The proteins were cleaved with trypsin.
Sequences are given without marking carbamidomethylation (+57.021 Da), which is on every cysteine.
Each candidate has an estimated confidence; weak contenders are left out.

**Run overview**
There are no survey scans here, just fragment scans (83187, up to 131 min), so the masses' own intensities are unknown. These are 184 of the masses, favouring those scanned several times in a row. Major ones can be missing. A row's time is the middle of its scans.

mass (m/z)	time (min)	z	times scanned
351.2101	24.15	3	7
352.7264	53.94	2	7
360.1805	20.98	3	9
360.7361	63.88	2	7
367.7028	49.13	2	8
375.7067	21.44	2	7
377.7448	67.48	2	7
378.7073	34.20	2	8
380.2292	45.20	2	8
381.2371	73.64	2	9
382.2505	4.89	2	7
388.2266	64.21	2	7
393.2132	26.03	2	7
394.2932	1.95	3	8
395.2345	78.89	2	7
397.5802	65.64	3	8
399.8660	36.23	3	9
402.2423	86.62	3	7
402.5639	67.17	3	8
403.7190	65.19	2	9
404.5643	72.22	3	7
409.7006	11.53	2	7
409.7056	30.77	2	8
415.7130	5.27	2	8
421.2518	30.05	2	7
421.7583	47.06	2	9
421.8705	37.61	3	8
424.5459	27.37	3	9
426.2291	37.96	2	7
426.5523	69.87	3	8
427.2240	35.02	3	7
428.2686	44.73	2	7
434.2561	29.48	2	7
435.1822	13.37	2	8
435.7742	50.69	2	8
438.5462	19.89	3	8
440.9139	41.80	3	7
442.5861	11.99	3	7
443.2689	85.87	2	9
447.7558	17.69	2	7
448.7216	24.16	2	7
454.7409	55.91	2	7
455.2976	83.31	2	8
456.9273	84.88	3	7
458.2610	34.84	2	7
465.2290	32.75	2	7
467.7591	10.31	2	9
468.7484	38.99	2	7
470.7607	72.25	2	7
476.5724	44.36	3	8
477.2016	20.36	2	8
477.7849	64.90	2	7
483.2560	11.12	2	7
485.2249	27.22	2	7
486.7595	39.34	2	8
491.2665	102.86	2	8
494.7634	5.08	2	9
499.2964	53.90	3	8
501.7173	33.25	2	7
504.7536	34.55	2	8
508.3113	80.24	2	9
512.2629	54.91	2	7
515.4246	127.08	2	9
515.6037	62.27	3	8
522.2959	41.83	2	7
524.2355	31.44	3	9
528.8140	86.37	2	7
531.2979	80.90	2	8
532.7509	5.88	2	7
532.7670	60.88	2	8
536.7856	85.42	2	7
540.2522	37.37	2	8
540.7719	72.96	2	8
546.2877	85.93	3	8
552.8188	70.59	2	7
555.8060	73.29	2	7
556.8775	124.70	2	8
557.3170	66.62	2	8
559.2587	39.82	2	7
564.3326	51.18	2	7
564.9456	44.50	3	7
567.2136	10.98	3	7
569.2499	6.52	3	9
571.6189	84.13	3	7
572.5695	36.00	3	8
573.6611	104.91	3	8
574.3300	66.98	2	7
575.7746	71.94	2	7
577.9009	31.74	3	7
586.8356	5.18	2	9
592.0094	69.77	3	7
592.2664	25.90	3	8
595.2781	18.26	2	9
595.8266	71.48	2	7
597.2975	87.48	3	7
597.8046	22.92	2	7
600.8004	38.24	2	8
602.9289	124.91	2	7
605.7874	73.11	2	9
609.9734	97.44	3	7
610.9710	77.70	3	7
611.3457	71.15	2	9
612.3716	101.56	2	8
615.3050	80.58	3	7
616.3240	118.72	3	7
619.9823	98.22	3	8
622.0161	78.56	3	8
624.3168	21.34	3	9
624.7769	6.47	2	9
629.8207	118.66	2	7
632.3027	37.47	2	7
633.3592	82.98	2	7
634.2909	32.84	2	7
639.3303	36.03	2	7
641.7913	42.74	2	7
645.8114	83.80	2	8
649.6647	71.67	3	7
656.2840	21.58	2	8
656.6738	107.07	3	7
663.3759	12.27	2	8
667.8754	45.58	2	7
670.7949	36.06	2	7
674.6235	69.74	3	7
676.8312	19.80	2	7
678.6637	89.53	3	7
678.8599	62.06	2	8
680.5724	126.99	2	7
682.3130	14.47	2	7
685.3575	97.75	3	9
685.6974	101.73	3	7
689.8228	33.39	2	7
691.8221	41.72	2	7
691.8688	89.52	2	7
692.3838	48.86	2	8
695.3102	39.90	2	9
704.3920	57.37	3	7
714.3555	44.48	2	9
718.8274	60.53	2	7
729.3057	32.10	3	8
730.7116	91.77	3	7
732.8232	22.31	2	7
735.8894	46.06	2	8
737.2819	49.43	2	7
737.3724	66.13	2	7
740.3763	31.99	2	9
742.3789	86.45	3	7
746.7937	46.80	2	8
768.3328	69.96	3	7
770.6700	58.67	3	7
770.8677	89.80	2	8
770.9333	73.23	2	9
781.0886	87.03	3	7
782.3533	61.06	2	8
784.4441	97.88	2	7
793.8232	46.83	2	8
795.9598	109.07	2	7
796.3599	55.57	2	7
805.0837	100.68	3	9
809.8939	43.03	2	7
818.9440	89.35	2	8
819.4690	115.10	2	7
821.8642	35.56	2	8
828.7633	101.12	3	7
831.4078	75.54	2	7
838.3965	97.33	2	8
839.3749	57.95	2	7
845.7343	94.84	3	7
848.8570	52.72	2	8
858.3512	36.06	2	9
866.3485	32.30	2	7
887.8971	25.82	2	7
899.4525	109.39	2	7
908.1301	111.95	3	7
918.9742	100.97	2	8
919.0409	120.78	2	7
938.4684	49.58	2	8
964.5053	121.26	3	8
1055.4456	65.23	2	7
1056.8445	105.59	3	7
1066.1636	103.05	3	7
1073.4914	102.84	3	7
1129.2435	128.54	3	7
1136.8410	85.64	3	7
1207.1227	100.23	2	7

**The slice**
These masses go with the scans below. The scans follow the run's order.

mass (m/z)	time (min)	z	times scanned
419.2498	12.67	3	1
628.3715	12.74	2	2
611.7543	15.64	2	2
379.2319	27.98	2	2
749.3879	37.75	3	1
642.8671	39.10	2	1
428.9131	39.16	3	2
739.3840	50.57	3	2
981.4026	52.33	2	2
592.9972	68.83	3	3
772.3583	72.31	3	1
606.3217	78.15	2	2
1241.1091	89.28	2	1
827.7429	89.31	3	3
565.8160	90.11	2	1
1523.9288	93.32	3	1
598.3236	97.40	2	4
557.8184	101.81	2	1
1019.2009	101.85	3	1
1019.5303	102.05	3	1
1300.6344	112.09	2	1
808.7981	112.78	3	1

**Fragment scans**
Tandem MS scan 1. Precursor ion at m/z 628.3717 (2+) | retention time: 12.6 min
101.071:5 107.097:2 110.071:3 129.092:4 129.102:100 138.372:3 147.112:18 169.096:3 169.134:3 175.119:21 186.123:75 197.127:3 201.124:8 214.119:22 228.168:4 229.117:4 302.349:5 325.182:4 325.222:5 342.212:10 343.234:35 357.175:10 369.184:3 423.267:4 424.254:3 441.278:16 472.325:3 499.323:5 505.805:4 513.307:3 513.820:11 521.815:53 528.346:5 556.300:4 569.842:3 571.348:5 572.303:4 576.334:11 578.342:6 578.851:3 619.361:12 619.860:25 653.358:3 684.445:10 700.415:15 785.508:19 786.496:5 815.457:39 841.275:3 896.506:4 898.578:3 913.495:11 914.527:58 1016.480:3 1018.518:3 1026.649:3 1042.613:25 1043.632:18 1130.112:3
Fragment matches: y1 = 147.112; y3 = 343.234; y5 = 528.346; y8 = 815.457; y9 = 914.527; y10 = 1042.613; y10 2+ = 521.815; y11 2+ = 571.348; b2 = 214.119; b3 = 342.212; b4 = 441.278; b5 = 556.300; b9 = 913.495; y1-H2O = 129.102; y2-H2O = 228.168; y3-H2O = 325.222; y9-H2O = 896.506; y10-NH3 2+ = 513.307; b3-NH3 = 325.182; b4-H2O = 423.267; b4-NH3 = 424.254; a2 = 186.123; precursor-H2O 2+ = 619.361; precursor-NH3 2+ = 619.860; int. PV-CO = 169.134; int. PV = 197.127
Hits:
#1 NVKVDTAGKPVK - 99%

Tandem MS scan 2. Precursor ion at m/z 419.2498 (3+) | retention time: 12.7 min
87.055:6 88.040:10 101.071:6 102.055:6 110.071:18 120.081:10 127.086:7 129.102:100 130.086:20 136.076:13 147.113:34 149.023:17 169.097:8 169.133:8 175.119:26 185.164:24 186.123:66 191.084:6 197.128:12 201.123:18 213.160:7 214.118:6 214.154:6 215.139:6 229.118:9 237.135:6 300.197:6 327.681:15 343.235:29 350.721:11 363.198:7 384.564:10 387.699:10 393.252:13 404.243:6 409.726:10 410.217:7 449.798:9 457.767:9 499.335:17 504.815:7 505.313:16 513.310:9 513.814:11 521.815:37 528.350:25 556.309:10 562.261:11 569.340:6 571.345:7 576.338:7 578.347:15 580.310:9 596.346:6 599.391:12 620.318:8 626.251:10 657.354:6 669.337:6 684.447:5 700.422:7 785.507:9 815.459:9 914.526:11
Same neutral mass as scan 1, in a different charge state and at about the same time. Shared peaks include scan 1's b5, y1, y3, y5, y8, y9, y10 2+ and y11 2+.
Fragment matches: y1 = 147.113; y3 = 343.235; y5 = 528.350; y6 = 599.391; y6 2+ = 300.197; y7 2+ = 350.721; y8 = 815.459; y9 = 914.526; y9 2+ = 457.767; y10 2+ = 521.815; y11 2+ = 571.345; b2 = 214.118; b5 = 556.309; b6 = 657.354; y1-H2O = 129.102; y1-NH3 = 130.086; a1 = 87.055; a2 = 186.123; D immonium = 88.040
Hits:
#1 NVKVDTAGKPVK - 99%

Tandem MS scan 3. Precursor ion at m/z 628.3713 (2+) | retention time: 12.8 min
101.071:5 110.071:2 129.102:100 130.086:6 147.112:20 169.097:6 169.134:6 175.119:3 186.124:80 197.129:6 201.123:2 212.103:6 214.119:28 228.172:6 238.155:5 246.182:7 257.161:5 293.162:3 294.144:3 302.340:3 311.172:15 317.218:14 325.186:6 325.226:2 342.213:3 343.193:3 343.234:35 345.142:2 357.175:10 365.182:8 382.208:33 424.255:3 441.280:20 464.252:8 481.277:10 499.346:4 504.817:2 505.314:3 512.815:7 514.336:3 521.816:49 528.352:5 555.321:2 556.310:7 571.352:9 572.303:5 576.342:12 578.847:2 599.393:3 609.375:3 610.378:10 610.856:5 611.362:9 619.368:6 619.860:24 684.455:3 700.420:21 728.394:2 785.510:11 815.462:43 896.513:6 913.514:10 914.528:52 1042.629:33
The same neutral mass as scan 2, in a different charge state and at about the same time. Shared peaks include scan 2's y1, y3, y5, y6, y8, y9, y10 2+ and y11 2+.
Fragment matches: y1 = 147.112; y2 = 246.182; y3 = 343.234; y5 = 528.352; y6 = 599.393; y8 = 815.462; y9 = 914.528; y10 = 1042.629; y10 2+ = 521.816; y11 2+ = 571.352; b2 = 214.119; b3 = 342.213; b4 = 441.280; b5 = 556.310; b7 = 728.394; b9 = 913.514; b11 2+ = 555.321; y1-H2O = 129.102; y1-NH3 = 130.086; y2-H2O = 228.172; y3-H2O = 325.226; y9-H2O = 896.513; y10-H2O 2+ = 512.815; b3-NH3 = 325.186; b4-NH3 = 424.255; a2 = 186.124; precursor-H2O 2+ = 619.368; precursor-NH3 2+ = 619.860; int. PV-CO = 169.134; int. PV = 197.129; int. AGK = 257.161; int. DTAG = 345.142
Hits:
#1 NVKVDTAGKPVK - 99%

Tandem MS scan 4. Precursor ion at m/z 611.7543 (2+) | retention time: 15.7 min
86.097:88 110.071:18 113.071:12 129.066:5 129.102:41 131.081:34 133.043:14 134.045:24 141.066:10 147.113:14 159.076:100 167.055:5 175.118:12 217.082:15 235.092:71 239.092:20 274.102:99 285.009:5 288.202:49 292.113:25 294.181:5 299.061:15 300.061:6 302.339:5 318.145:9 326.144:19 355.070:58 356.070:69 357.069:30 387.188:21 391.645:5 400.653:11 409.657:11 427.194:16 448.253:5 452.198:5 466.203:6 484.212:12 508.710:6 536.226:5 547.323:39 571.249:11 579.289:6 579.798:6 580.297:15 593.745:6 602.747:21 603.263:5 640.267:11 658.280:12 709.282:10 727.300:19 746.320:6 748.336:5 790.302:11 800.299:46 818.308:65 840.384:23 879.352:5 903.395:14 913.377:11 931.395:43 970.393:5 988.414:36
Fragment matches: y1 = 134.045; y2 = 235.092; y3 = 292.113; b3 = 326.144; b4 = 427.194; b5 = 484.212; b6 = 571.249; b7 = 658.280; b8 = 818.308; b8 2+ = 409.657; b9 = 931.395; b9 2+ = 466.203; b10 = 988.414; y2-H2O = 217.082; y3-H2O = 274.102; y4-H2O = 387.188; y9-H2O = 879.352; y10-H2O 2+ = 508.710; b7-H2O = 640.267; b8-H2O = 800.299; b8-H2O 2+ = 400.653; b9-H2O = 913.377; b10-H2O = 970.393; b11-H2O 2+ = 536.226; a9 = 903.395; precursor-H2O 2+ = 602.747; int. TG-CO = 131.081; int. TG-H2O = 141.066; int. TG = 159.076; L/I immonium = 86.097; H immonium = 110.071; C(cam) immonium = 133.043
Hits:
#1 STHTGSSCIGTD - 99%

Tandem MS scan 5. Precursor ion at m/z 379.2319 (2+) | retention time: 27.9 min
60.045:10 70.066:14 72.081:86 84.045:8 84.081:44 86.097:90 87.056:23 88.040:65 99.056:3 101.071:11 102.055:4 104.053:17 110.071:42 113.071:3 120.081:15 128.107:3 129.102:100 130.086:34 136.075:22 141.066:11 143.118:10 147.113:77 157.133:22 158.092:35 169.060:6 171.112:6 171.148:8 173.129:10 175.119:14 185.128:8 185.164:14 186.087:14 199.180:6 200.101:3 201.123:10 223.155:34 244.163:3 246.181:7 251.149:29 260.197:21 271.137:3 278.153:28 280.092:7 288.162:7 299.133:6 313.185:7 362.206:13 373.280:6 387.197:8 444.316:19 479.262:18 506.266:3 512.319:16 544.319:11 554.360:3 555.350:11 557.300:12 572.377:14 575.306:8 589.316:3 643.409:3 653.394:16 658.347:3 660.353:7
Fragment matches: y1 = 147.113; y2 = 260.197; y3 = 373.280; y4 = 444.316; y5 = 572.377; y6 = 643.409; b2 = 186.087; y1-H2O = 129.102; y1-NH3 = 130.086; y5-NH3 = 555.350; b2-NH3 = 169.060; a1 = 87.056; a2 = 158.092; int. AQA = 271.137; int. QAL = 313.185; Q-NH3 immonium = 84.045; K-NH3 immonium = 84.081; L/I immonium = 86.097; Q immonium = 101.071
Hits:
#1 NAQALLK - 95%

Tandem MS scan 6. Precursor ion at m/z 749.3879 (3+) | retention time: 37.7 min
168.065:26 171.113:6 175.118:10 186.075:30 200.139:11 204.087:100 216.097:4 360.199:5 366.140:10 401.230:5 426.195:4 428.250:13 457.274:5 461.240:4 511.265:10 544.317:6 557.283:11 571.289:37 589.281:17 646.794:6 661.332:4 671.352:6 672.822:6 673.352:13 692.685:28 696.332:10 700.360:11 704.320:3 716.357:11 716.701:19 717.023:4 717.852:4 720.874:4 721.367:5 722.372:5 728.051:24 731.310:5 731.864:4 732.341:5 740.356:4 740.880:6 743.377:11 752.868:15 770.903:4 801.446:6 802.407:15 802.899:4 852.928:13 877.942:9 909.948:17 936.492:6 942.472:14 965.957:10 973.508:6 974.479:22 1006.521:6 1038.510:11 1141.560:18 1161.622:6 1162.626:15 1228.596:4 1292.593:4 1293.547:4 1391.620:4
Fragment matches: -
Hits: no peptide assigned

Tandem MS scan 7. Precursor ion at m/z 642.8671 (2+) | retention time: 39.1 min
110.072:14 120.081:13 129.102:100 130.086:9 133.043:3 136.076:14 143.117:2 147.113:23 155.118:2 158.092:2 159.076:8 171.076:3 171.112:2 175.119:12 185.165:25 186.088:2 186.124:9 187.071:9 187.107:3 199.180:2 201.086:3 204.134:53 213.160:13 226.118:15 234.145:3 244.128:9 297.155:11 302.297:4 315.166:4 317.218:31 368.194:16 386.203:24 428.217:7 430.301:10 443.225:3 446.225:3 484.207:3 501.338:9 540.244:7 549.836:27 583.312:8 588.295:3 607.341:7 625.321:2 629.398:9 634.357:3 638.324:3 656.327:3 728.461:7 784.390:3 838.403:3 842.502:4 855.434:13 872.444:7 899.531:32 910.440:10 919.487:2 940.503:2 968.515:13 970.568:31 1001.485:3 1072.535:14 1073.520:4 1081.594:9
Fragment matches: y1 = 147.113; y2 = 204.134; y3 = 317.218; y4 = 430.301; y5 = 501.338; y6 = 629.398; y7 = 728.461; y8 = 842.502; y9 = 899.531; y10 = 970.568; y11 2+ = 549.836; y12 2+ = 607.341; b2 = 187.071; b3 = 315.166; b4 = 386.203; b5 = 443.225; b8 = 784.390; b9 = 855.434; b9 2+ = 428.217; b10 = 968.515; b11 = 1081.594; y1-H2O = 129.102; y1-NH3 = 130.086; y2-H2O = 186.124; y2-NH3 = 187.107; b3-H2O = 297.155; b4-H2O = 368.194; b6-NH3 = 540.244; b7-H2O = 638.324; b9-NH3 = 838.403; a2 = 159.076; precursor-NH3 2+ = 634.357; int. IG-CO = 143.117; int. IG = 171.112; int. DK = 244.128
Hits:
#1 ADKAGNVQAIIGK - 99%

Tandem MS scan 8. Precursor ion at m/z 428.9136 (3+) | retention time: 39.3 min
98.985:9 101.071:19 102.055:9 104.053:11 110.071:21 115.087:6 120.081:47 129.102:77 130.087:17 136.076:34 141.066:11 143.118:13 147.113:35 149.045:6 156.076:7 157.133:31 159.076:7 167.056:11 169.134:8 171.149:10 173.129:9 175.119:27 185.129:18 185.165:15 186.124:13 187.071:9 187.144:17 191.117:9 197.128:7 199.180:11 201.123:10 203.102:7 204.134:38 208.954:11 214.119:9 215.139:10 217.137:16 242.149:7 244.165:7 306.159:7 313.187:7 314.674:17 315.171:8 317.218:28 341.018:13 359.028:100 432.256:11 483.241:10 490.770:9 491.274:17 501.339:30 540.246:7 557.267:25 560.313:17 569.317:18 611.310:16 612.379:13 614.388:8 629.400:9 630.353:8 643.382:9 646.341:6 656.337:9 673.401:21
Same neutral mass as scan 7, in a different charge state and at about the same time. Recurring here: that scan's b2, y1, y2, y3, y5 and y6.
Fragment matches: y1 = 147.113; y2 = 204.134; y3 = 317.218; y5 = 501.339; y6 = 629.400; b2 = 187.071; b6 = 557.267; b7 = 656.337; y1-H2O = 129.102; y1-NH3 = 130.087; y2-H2O = 186.124; b6-NH3 = 540.246; a2 = 159.076; int. QAI = 313.187; Q immonium = 101.071
Hits:
#1 ADKAGNVQAIIGK - 99%

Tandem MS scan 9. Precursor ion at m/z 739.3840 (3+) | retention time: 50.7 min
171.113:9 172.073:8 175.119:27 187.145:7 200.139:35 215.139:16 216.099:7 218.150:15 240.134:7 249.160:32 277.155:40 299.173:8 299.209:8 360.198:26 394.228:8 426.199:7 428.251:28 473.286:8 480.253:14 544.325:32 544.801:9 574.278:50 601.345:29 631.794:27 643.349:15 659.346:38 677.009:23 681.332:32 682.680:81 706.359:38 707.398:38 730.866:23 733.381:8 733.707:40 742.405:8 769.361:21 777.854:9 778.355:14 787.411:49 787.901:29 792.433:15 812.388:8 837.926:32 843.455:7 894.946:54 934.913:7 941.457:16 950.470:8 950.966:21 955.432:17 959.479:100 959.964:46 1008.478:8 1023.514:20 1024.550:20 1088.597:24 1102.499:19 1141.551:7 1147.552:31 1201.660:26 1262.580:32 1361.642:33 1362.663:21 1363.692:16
Fragment matches: y1 = 175.119; y3 = 360.198; y4 = 473.286; y5 = 544.325; y6 = 659.346; y7 2+ = 394.228; y9 = 959.479; y9 2+ = 480.253; y11 = 1147.552; y11 2+ = 574.278; y12 = 1262.580; y12 2+ = 631.794; y13 = 1361.642; y13 2+ = 681.332; y15 2+ = 787.411; y16 2+ = 837.926; y17 2+ = 894.946; y19 2+ = 1023.514; y19 3+ = 682.680; b2 = 171.113; b3 = 299.209; b4 = 428.251; b6 = 643.349; b7 = 742.405; y18-H2O 2+ = 950.470; y18-NH3 2+ = 950.966; b14-H2O 2+ = 706.359; precursor-H2O 3+ = 733.381; precursor-NH3 3+ = 733.707; int. AK = 200.139; int. NT = 216.099; int. IAN = 299.173
Hits:
#1 VAKENTVIVDGMGDKDAIANR - 99%

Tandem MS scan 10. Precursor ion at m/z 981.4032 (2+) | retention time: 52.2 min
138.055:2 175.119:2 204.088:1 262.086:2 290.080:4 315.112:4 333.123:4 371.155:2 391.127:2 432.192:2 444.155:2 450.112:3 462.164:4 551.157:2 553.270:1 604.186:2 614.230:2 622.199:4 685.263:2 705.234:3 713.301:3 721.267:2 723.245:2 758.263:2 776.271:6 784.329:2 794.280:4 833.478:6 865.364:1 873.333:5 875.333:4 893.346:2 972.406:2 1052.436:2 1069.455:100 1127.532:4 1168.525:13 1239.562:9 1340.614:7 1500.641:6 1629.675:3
Fragment matches: y1 = 175.119; y5 = 553.270; y6 = 713.301; y7 = 873.333; y8 = 972.406; y9 = 1069.455; y10 = 1168.525; y11 = 1239.562; y12 = 1340.614; y13 = 1500.641; y14 = 1629.675; b3 = 333.123; b4 = 462.164; b5 = 622.199; b6 = 723.245; b7 = 794.280; b8 = 893.346; y9-NH3 = 1052.436; b3-H2O = 315.112; b4-H2O = 444.155; b5-H2O = 604.186; b6-H2O = 705.234; b7-H2O = 776.271; b8-H2O = 875.333; int. TC = 262.086; int. CE = 290.080; int. TCE = 391.127; int. CTAV = 432.192; int. CEC = 450.112; int. TCEC = 551.157
Hits:
#1 ATCECTAVPVCCGSAYR - 99%

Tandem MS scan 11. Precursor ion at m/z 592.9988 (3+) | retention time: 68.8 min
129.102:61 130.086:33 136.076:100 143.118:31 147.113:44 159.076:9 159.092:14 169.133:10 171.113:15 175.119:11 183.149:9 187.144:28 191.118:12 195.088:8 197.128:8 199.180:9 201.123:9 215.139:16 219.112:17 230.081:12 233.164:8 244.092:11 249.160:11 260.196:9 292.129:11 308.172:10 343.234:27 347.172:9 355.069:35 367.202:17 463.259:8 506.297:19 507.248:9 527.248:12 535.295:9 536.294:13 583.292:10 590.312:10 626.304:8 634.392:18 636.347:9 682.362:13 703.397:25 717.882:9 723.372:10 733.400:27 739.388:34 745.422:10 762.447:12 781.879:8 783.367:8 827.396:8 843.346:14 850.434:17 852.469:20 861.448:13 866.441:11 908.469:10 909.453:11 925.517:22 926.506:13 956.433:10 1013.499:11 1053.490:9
Fragment matches: y1 = 147.113; y3 = 343.234; y4 = 506.297; y5 = 634.392; y6 = 762.447; y7 = 925.517; y7 2+ = 463.259; y13 3+ = 536.294; b2 = 171.113; b3 = 308.172; b5 = 535.295; b6 = 682.362; b7 = 739.388; b8 = 852.469; b11 2+ = 636.347; b12 2+ = 717.882; y1-H2O = 129.102; y1-NH3 = 130.086; y6-NH3 = 745.422; a2 = 143.118; int. PV-CO = 169.133; int. GH = 195.088; int. PV = 197.128; int. YQ = 292.129; Y immonium = 136.076
Hits:
#1 LGHNLFGIYQKYPVK - 99%

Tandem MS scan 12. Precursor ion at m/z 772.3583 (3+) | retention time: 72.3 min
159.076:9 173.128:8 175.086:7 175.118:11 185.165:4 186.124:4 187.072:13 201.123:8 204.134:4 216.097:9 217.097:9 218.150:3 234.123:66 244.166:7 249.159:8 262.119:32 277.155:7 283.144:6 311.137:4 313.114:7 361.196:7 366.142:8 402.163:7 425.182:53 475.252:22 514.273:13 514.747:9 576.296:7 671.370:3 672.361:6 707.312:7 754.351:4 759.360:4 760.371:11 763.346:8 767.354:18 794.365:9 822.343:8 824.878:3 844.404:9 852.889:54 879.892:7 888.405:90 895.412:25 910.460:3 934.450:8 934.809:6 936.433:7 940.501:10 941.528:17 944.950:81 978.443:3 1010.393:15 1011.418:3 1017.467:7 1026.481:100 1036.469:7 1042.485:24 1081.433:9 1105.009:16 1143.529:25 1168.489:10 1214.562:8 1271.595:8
Fragment matches: y1 = 175.118; y2 = 361.196; y6 = 707.312; y7 = 822.343; y9 = 1010.393; y10 = 1081.433; y11 = 1168.489; b10-H2O 2+ = 514.273; b14-H2O 2+ = 672.361
Hits:
#1 KDEIGVKGAFTSAGMDGSSDWR isolated at M+1 - 25%
#2 KDELGVKGAFTSAGMDGSSDWR isolated at M+1 - 25%
#3 none of these - 50%
Mass alone cannot separate the I and L versions.

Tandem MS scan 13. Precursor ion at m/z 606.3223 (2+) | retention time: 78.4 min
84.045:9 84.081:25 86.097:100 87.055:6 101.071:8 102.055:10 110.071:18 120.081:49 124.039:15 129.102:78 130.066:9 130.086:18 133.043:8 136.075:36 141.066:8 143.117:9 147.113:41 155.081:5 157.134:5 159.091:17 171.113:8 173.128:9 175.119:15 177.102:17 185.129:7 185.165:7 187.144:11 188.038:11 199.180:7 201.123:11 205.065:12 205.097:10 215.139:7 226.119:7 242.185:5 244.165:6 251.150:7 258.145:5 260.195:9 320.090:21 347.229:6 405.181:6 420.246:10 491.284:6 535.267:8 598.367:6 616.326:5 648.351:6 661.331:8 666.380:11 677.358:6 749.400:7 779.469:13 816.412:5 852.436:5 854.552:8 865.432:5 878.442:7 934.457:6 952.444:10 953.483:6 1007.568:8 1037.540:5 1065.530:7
Fragment matches: y1 = 147.113; y4 = 420.246; y6 = 666.380; y7 = 779.469; y9 = 1007.568; b2 = 205.065; b3 = 320.090; b10 = 1065.530; y1-H2O = 129.102; y1-NH3 = 130.086; y2-NH3 = 201.123; y5-H2O 2+ = 251.150; b2-CH4SO = 141.066; a10 = 1037.540; K-NH3 immonium = 84.081; L/I immonium = 86.097; F immonium = 120.081
Hits:
#1 GM(ox)DIIFVTTAK - 99%

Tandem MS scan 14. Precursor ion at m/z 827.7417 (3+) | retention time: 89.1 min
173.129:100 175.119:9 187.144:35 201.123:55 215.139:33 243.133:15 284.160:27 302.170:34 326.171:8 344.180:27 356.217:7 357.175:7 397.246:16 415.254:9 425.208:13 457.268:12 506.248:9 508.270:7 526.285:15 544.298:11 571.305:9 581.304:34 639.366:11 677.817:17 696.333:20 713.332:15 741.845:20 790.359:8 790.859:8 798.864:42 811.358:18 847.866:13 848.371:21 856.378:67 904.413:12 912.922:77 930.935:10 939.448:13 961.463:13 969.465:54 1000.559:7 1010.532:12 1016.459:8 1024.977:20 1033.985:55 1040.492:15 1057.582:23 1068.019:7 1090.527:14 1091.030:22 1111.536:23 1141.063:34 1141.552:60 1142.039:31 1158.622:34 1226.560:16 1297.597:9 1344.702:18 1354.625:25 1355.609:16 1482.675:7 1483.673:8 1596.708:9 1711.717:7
Fragment matches: y1 = 175.119; y3 = 425.208; y5 = 581.304; y6 = 696.333; y7 = 811.358; y8 = 939.448; y9 = 1040.492; y10 = 1111.536; y11 = 1226.560; y12 = 1297.597; y13 = 1354.625; y13 2+ = 677.817; y14 2+ = 713.332; y15 = 1482.675; y15 2+ = 741.845; y16 = 1596.708; y16 2+ = 798.864; y17 2+ = 856.378; y18 2+ = 912.922; y19 2+ = 969.465; y20 2+ = 1033.985; y21 2+ = 1090.527; b2 = 201.123; b3 = 302.170; b4 = 415.254; b5 = 544.298; y16-NH3 2+ = 790.359; y17-NH3 2+ = 847.866; y18-NH3 2+ = 904.413; y20-H2O 2+ = 1024.977; b3-H2O = 284.160; b4-H2O = 397.246; b5-H2O = 526.285; b6-H2O = 639.366; a2 = 173.129; int. TL-CO = 187.144; int. TL = 215.139; int. LE = 243.133; int. TLE-H2O = 326.171; int. TLE = 344.180; int. LEL = 356.217; int. TLEL = 457.268; y16-NH3 2+ isotope = 790.859; y17-NH3 2+ isotope = 848.371; y21 2+ isotope = 1091.030; y15 isotope = 1483.673
Hits:
#1 TVTLELLDNGAGADATKDDGVYSR - 99%

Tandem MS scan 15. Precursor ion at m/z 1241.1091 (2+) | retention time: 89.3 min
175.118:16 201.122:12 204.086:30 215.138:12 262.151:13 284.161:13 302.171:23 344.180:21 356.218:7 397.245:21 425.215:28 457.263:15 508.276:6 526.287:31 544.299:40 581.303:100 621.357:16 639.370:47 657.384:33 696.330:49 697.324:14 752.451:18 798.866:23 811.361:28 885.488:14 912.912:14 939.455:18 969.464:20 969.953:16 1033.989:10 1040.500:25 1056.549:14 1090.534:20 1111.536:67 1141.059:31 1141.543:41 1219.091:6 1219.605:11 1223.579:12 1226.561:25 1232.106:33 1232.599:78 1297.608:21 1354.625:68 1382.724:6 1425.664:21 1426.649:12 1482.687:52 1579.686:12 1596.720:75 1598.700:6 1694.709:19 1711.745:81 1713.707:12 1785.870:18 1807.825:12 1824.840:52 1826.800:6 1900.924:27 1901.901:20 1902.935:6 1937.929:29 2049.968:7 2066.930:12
The same neutral mass as scan 14, at another charge and at about the same time. Shared peaks include scan 14's y13, y15, y16, y16 2+, y18 2+, y19 2+, y20 2+ and y21 2+.
Fragment matches: y1 = 175.118; y2 = 262.151; y3 = 425.215; y5 = 581.303; y6 = 696.330; y7 = 811.361; y8 = 939.455; y9 = 1040.500; y10 = 1111.536; y11 = 1226.561; y12 = 1297.608; y13 = 1354.625; y14 = 1425.664; y15 = 1482.687; y16 = 1596.720; y16 2+ = 798.866; y17 = 1711.745; y18 = 1824.840; y18 2+ = 912.912; y19 = 1937.929; y19 2+ = 969.464; y20 = 2066.930; y20 2+ = 1033.989; y21 2+ = 1090.534; y22 2+ = 1141.059; b2 = 201.122; b3 = 302.171; b5 = 544.299; b6 = 657.384; b8 = 885.488; b10 = 1056.549; b18 = 1785.870; b19 = 1900.924; y16-NH3 = 1579.686; y17-NH3 = 1694.709; y18-NH3 = 1807.825; y20-NH3 = 2049.968; b3-H2O = 284.161; b4-H2O = 397.245; b5-H2O = 526.287; b6-H2O = 639.370; b7-H2O = 752.451; precursor-H2O 2+ = 1232.106; precursor-NH3 2+ = 1232.599; int. TL = 215.138; int. TLE = 344.180; int. LEL = 356.218; int. TLEL = 457.263
Hits:
#1 TVTLELLDNGAGADATKDDGVYSR - 99%

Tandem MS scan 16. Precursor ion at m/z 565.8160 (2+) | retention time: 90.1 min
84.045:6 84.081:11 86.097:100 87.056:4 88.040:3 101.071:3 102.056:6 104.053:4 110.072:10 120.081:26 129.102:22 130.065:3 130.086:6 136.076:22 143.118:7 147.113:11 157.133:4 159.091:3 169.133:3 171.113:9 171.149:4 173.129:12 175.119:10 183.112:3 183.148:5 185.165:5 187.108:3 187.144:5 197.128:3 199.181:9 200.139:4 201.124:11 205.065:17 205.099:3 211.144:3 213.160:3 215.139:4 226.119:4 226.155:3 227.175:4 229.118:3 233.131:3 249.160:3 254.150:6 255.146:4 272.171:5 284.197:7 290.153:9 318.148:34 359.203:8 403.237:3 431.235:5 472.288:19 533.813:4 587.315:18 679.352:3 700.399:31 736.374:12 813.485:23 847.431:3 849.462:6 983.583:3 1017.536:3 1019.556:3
Fragment matches: y1 = 175.119; y2 = 272.171; y3 = 359.203; y4 = 472.288; y5 = 587.315; y6 = 700.399; y7 = 813.485; y9 = 983.583; b2 = 205.065; b3 = 318.148; b4 = 431.235; y2-NH3 = 255.146; b3-CH4SO = 254.150; a3 = 290.153; a4 = 403.237; precursor-CH4SO 2+ = 533.813; int. GL-CO = 143.118; int. GL = 171.113; int. LS-CO = 173.129; int. LS-H2O = 183.112; int. LI-CO = 199.181; int. LS = 201.124; int. LI = 227.175; int. LD = 229.118; int. GLI = 284.197; L/I immonium = 86.097; D immonium = 88.040; M immonium = 104.053
Hits:
#1 M(ox)GLILDLSPR - 50%
#2 M(ox)GLILDISPR - 50%
Mass alone cannot separate the I and L versions.

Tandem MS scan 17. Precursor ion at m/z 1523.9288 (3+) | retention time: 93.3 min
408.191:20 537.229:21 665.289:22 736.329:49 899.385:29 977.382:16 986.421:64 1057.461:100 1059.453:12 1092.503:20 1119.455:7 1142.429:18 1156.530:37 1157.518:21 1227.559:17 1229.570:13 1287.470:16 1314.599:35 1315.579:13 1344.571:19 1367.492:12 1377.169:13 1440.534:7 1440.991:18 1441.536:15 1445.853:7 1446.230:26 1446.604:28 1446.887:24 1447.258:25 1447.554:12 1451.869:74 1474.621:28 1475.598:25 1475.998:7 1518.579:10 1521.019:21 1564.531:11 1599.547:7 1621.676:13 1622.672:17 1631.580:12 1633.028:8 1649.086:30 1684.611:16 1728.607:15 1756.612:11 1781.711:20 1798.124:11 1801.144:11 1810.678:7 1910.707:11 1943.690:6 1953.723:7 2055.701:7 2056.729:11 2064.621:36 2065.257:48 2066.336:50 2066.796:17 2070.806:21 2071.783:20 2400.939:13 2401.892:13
Fragment matches: y3 = 408.191; y4 = 537.229; y5 = 665.289; y6 = 736.329; y7 = 899.385; y8 = 986.421; y9 = 1057.461; y10 = 1156.530; y11 = 1227.559; y12 = 1314.599; y13 = 1474.621; y14 = 1621.676; y15 = 1781.711; y17 = 2070.806; y21 = 2400.939; y28 2+ = 1631.580; b36-H2O 2+ = 2071.783; y14 isotope = 1622.672
Hits:
#1 VDPKPFYEACVHDSCSCDTGGDCECFCSAVASYAQECTK isolated at M+2 - 90%

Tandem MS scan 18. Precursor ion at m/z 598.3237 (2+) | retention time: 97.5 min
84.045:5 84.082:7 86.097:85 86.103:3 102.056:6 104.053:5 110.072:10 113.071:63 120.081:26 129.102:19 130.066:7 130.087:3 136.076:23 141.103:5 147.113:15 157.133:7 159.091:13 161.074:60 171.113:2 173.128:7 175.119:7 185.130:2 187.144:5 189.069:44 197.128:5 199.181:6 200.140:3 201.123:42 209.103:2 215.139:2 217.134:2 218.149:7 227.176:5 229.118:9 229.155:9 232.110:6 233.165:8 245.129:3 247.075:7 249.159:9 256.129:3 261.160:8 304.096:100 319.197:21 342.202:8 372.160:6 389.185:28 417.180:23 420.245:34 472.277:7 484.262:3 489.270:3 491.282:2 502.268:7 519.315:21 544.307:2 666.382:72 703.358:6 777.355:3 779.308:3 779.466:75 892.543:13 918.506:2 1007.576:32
Against scan 13, the neutral mass is about 16.00 Da lighter. Recurring here: scan 13's y1, y4, y6, y7 and y9. Shifted by that mass: scan 13's b2 to 189.069, b3 to 304.096.
Fragment matches: y1 = 147.113; y2 = 218.149; y3 = 319.197; y4 = 420.245; y5 = 519.315; y6 = 666.382; y7 = 779.466; y8 = 892.543; y9 = 1007.576; b2 = 189.069; b3 = 304.096; b4 = 417.180; y1-H2O = 129.102; y1-NH3 = 130.087; y2-H2O = 200.140; y2-NH3 = 201.123; a2 = 161.074; a4 = 389.185; int. II-CO = 199.181; int. II = 227.176; int. DI = 229.118; int. IF-CO = 233.165; int. MD = 247.075; int. IF = 261.160; int. DII = 342.202; int. DIIF = 489.270; K-NH3 immonium = 84.082; L/I immonium = 86.097; M immonium = 104.053; F immonium = 120.081
Hits:
#1 GMDIIFVTTAK - 99%

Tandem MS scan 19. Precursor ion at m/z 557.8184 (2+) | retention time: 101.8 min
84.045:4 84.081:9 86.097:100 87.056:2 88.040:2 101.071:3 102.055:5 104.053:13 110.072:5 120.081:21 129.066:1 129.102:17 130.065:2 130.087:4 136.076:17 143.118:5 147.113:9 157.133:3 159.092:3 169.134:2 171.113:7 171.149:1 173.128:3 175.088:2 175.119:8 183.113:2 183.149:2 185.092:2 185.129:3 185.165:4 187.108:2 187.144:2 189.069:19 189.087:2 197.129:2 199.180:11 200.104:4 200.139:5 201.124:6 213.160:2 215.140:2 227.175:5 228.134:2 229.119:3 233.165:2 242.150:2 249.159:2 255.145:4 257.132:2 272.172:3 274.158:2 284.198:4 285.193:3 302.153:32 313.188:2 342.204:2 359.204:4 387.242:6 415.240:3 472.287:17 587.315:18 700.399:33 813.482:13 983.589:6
Fragment matches: y1 = 175.119; y2 = 272.172; y3 = 359.204; y4 = 472.287; y5 = 587.315; y6 = 700.399; y7 = 813.482; y9 = 983.589; b2 = 189.069; b3 = 302.153; b4 = 415.240; y2-NH3 = 255.145; a3 = 274.158; a4 = 387.242; int. GL-CO = 143.118; int. GL = 171.113; int. LS-CO = 173.128; int. LS-H2O = 183.113; int. SP = 185.092; int. LI-CO = 199.180; int. LS = 201.124; int. LI = 227.175; int. LD = 229.119; int. GLI = 284.198; int. ILD = 342.204; L/I immonium = 86.097; D immonium = 88.040; M immonium = 104.053
Hits:
#1 MGLILDLSPR - 50%
#2 MGLILDISPR - 50%
Mass alone cannot separate the I and L versions.

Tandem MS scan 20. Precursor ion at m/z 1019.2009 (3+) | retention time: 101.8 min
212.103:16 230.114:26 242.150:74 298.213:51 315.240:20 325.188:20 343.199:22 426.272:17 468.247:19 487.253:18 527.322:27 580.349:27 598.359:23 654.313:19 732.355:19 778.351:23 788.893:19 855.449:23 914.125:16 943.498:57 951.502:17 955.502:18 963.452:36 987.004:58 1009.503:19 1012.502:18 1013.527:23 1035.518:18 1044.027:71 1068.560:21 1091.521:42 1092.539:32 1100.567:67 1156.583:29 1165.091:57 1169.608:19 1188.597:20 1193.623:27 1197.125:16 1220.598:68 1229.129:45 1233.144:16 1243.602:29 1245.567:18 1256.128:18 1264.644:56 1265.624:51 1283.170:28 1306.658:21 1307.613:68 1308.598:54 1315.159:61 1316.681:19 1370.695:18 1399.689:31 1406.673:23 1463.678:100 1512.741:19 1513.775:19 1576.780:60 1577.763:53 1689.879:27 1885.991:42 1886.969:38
Fragment matches: y4 = 468.247; y6 = 778.351; y8 = 963.452; y10 = 1091.521; y12 = 1307.613; y12 2+ = 654.313; y13 = 1406.673; y14 = 1463.678; y14 2+ = 732.355; y15 = 1576.780; y15 2+ = 788.893; y16 = 1689.879; y18 = 1885.991; y18 2+ = 943.498; y19 2+ = 987.004; y20 2+ = 1044.027; y21 2+ = 1100.567; y22 2+ = 1165.091; y23 2+ = 1229.129; y24 2+ = 1264.644; y25 2+ = 1315.159; b3 = 298.213; b4 = 426.272; b5 = 527.322; b6 = 598.359; b8 = 855.449; b11 = 1169.608; y12-CH4SO = 1243.602; y14-CH4SO = 1399.689; y20-NH3 2+ = 1035.518; y22-NH3 2+ = 1156.583; y23-CH4SO 2+ = 1197.125; y23-NH3 2+ = 1220.598; y24-NH3 2+ = 1256.128; y25-CH4SO 2+ = 1283.170; y25-NH3 2+ = 1306.658; y26-NH3 2+ = 1370.695; b6-H2O = 580.349; b9-NH3 = 951.502; int. QT-H2O = 212.103; int. QT = 230.114; int. LQ = 242.150; int. LQT-H2O = 325.188; int. LQT = 343.199
Hits:
#1 AILQTAQELNSPVILGVSEGAGKYM(ox)TGYK isolated at M+1 - 99%

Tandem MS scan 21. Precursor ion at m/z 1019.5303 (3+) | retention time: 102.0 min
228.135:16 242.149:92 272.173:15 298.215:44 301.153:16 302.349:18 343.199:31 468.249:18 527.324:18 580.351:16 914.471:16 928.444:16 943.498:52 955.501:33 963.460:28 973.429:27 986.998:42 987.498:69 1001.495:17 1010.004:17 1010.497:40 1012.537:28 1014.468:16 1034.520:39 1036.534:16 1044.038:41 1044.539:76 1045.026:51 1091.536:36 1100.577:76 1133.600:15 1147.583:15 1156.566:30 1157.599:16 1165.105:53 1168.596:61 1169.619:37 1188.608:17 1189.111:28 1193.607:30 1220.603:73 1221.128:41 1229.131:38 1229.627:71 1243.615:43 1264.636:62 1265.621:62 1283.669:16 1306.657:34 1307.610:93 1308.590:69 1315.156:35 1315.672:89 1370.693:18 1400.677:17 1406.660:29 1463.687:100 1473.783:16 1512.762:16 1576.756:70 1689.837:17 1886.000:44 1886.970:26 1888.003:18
Fragment matches: y4 = 468.249; y8 = 963.460; y9 = 1034.520; y10 = 1091.536; y12 = 1307.610; y13 = 1406.660; y14 = 1463.687; y15 = 1576.756; y16 = 1689.837; y18 = 1886.000; y18 2+ = 943.498; y19 2+ = 986.998; y20 2+ = 1044.038; y21 2+ = 1100.577; y22 2+ = 1165.105; y23 2+ = 1229.131; y24 2+ = 1264.636; y25 2+ = 1315.156; b3 = 298.215; b5 = 527.324; b11 = 1169.619; y22-NH3 2+ = 1156.566; y23-NH3 2+ = 1220.603; y25-NH3 2+ = 1306.657; y26-NH3 2+ = 1370.693; b6-H2O = 580.351; int. LN = 228.135; int. LQ = 242.149; int. QTA = 301.153; int. LQT = 343.199; y19 2+ isotope = 987.498; y20 2+ isotope = 1044.539; y23 2+ isotope = 1229.627
Hits:
#1 AILQTAQELNSPVILGVSEGAGKYM(ox)TGYK isolated at M+2 - 95%

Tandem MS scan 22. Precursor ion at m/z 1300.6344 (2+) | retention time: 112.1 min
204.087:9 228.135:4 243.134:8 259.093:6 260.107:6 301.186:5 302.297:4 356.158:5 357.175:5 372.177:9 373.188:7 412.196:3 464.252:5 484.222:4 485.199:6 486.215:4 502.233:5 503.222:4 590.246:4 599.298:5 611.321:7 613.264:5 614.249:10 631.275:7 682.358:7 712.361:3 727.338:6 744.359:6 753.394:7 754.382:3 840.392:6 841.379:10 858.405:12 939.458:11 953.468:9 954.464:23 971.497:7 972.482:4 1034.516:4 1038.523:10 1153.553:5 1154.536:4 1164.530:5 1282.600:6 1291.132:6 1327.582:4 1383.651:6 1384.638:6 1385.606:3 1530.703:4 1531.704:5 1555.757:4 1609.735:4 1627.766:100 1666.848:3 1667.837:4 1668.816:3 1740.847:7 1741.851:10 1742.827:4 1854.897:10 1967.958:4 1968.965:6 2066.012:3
Fragment matches: y3 = 301.186; y4 = 464.252; y5 = 611.321; y6 = 682.358; y7 = 753.394; y9 = 939.458; y10 = 1038.523; y11 = 1153.553; y12 = 1282.600; y13 = 1383.651; y14 = 1530.703; y15 = 1627.766; y16 = 1740.847; y17 = 1854.897; y18 = 1967.958; b2 = 260.107; b3 = 373.188; b4 = 502.233; b5 = 631.275; b6 = 744.359; b7 = 858.405; b8 = 971.497; y15-H2O = 1609.735; b3-NH3 = 356.158; b4-H2O = 484.222; b4-NH3 = 485.199; b5-H2O = 613.264; b5-NH3 = 614.249; b6-NH3 = 727.338; b7-H2O = 840.392; b7-NH3 = 841.379; b8-H2O = 953.468; b8-NH3 = 954.464; precursor-NH3 2+ = 1291.132; int. LN = 228.135; int. LE = 243.134; int. EE = 259.093; int. ELN = 357.175; int. LEE = 372.177; int. PFTED = 590.246; y14 isotope = 1531.704; y16 isotope = 1741.851; y18 isotope = 1968.965
Hits:
#1 QMLEELNIPFTEDVGEAAFYGPK isolated at M+2 - 99%

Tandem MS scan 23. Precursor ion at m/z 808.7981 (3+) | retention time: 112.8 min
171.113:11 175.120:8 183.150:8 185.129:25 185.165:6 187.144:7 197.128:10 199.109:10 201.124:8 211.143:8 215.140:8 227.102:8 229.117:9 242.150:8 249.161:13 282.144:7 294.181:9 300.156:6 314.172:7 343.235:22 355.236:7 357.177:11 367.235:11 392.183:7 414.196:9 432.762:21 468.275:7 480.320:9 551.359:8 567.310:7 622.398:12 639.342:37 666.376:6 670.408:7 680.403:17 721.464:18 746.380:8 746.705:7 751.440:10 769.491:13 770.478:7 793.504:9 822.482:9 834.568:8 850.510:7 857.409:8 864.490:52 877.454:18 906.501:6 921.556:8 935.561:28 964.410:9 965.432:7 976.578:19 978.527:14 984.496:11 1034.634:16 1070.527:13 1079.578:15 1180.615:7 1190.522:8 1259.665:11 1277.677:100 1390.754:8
Fragment matches: -
Hits: unassigned

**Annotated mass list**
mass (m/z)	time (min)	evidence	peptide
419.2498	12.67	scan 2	NVKVDTAGKPVK
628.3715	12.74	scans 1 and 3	NVKVDTAGKPVK
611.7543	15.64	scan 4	STHTGSSCIGTD
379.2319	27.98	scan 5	NAQALLK
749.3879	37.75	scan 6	no label
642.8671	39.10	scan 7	ADKAGNVQAIIGK
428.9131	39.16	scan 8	ADKAGNVQAIIGK
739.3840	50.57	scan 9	VAKENTVIVDGMGDKDAIANR
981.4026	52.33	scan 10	ATCECTAVPVCCGSAYR
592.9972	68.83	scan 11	LGHNLFGIYQKYPVK
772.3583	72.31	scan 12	KDEIGVKGAFTSAGMDGSSDWR isolated at M+1 (only a guess)
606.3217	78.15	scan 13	GM(ox)DIIFVTTAK
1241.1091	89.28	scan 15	TVTLELLDNGAGADATKDDGVYSR
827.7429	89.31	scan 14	TVTLELLDNGAGADATKDDGVYSR
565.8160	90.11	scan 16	M(ox)GLILDLSPR (I or L uncertain)
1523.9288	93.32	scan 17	VDPKPFYEACVHDSCSCDTGGDCECFCSAVASYAQECTK isolated at M+2
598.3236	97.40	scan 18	GMDIIFVTTAK
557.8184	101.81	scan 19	MGLILDLSPR (I or L uncertain)
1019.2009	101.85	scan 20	AILQTAQELNSPVILGVSEGAGKYM(ox)TGYK isolated at M+1
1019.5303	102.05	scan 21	AILQTAQELNSPVILGVSEGAGKYM(ox)TGYK isolated at M+2
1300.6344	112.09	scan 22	QMLEELNIPFTEDVGEAAFYGPK isolated at M+2
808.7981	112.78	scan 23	no label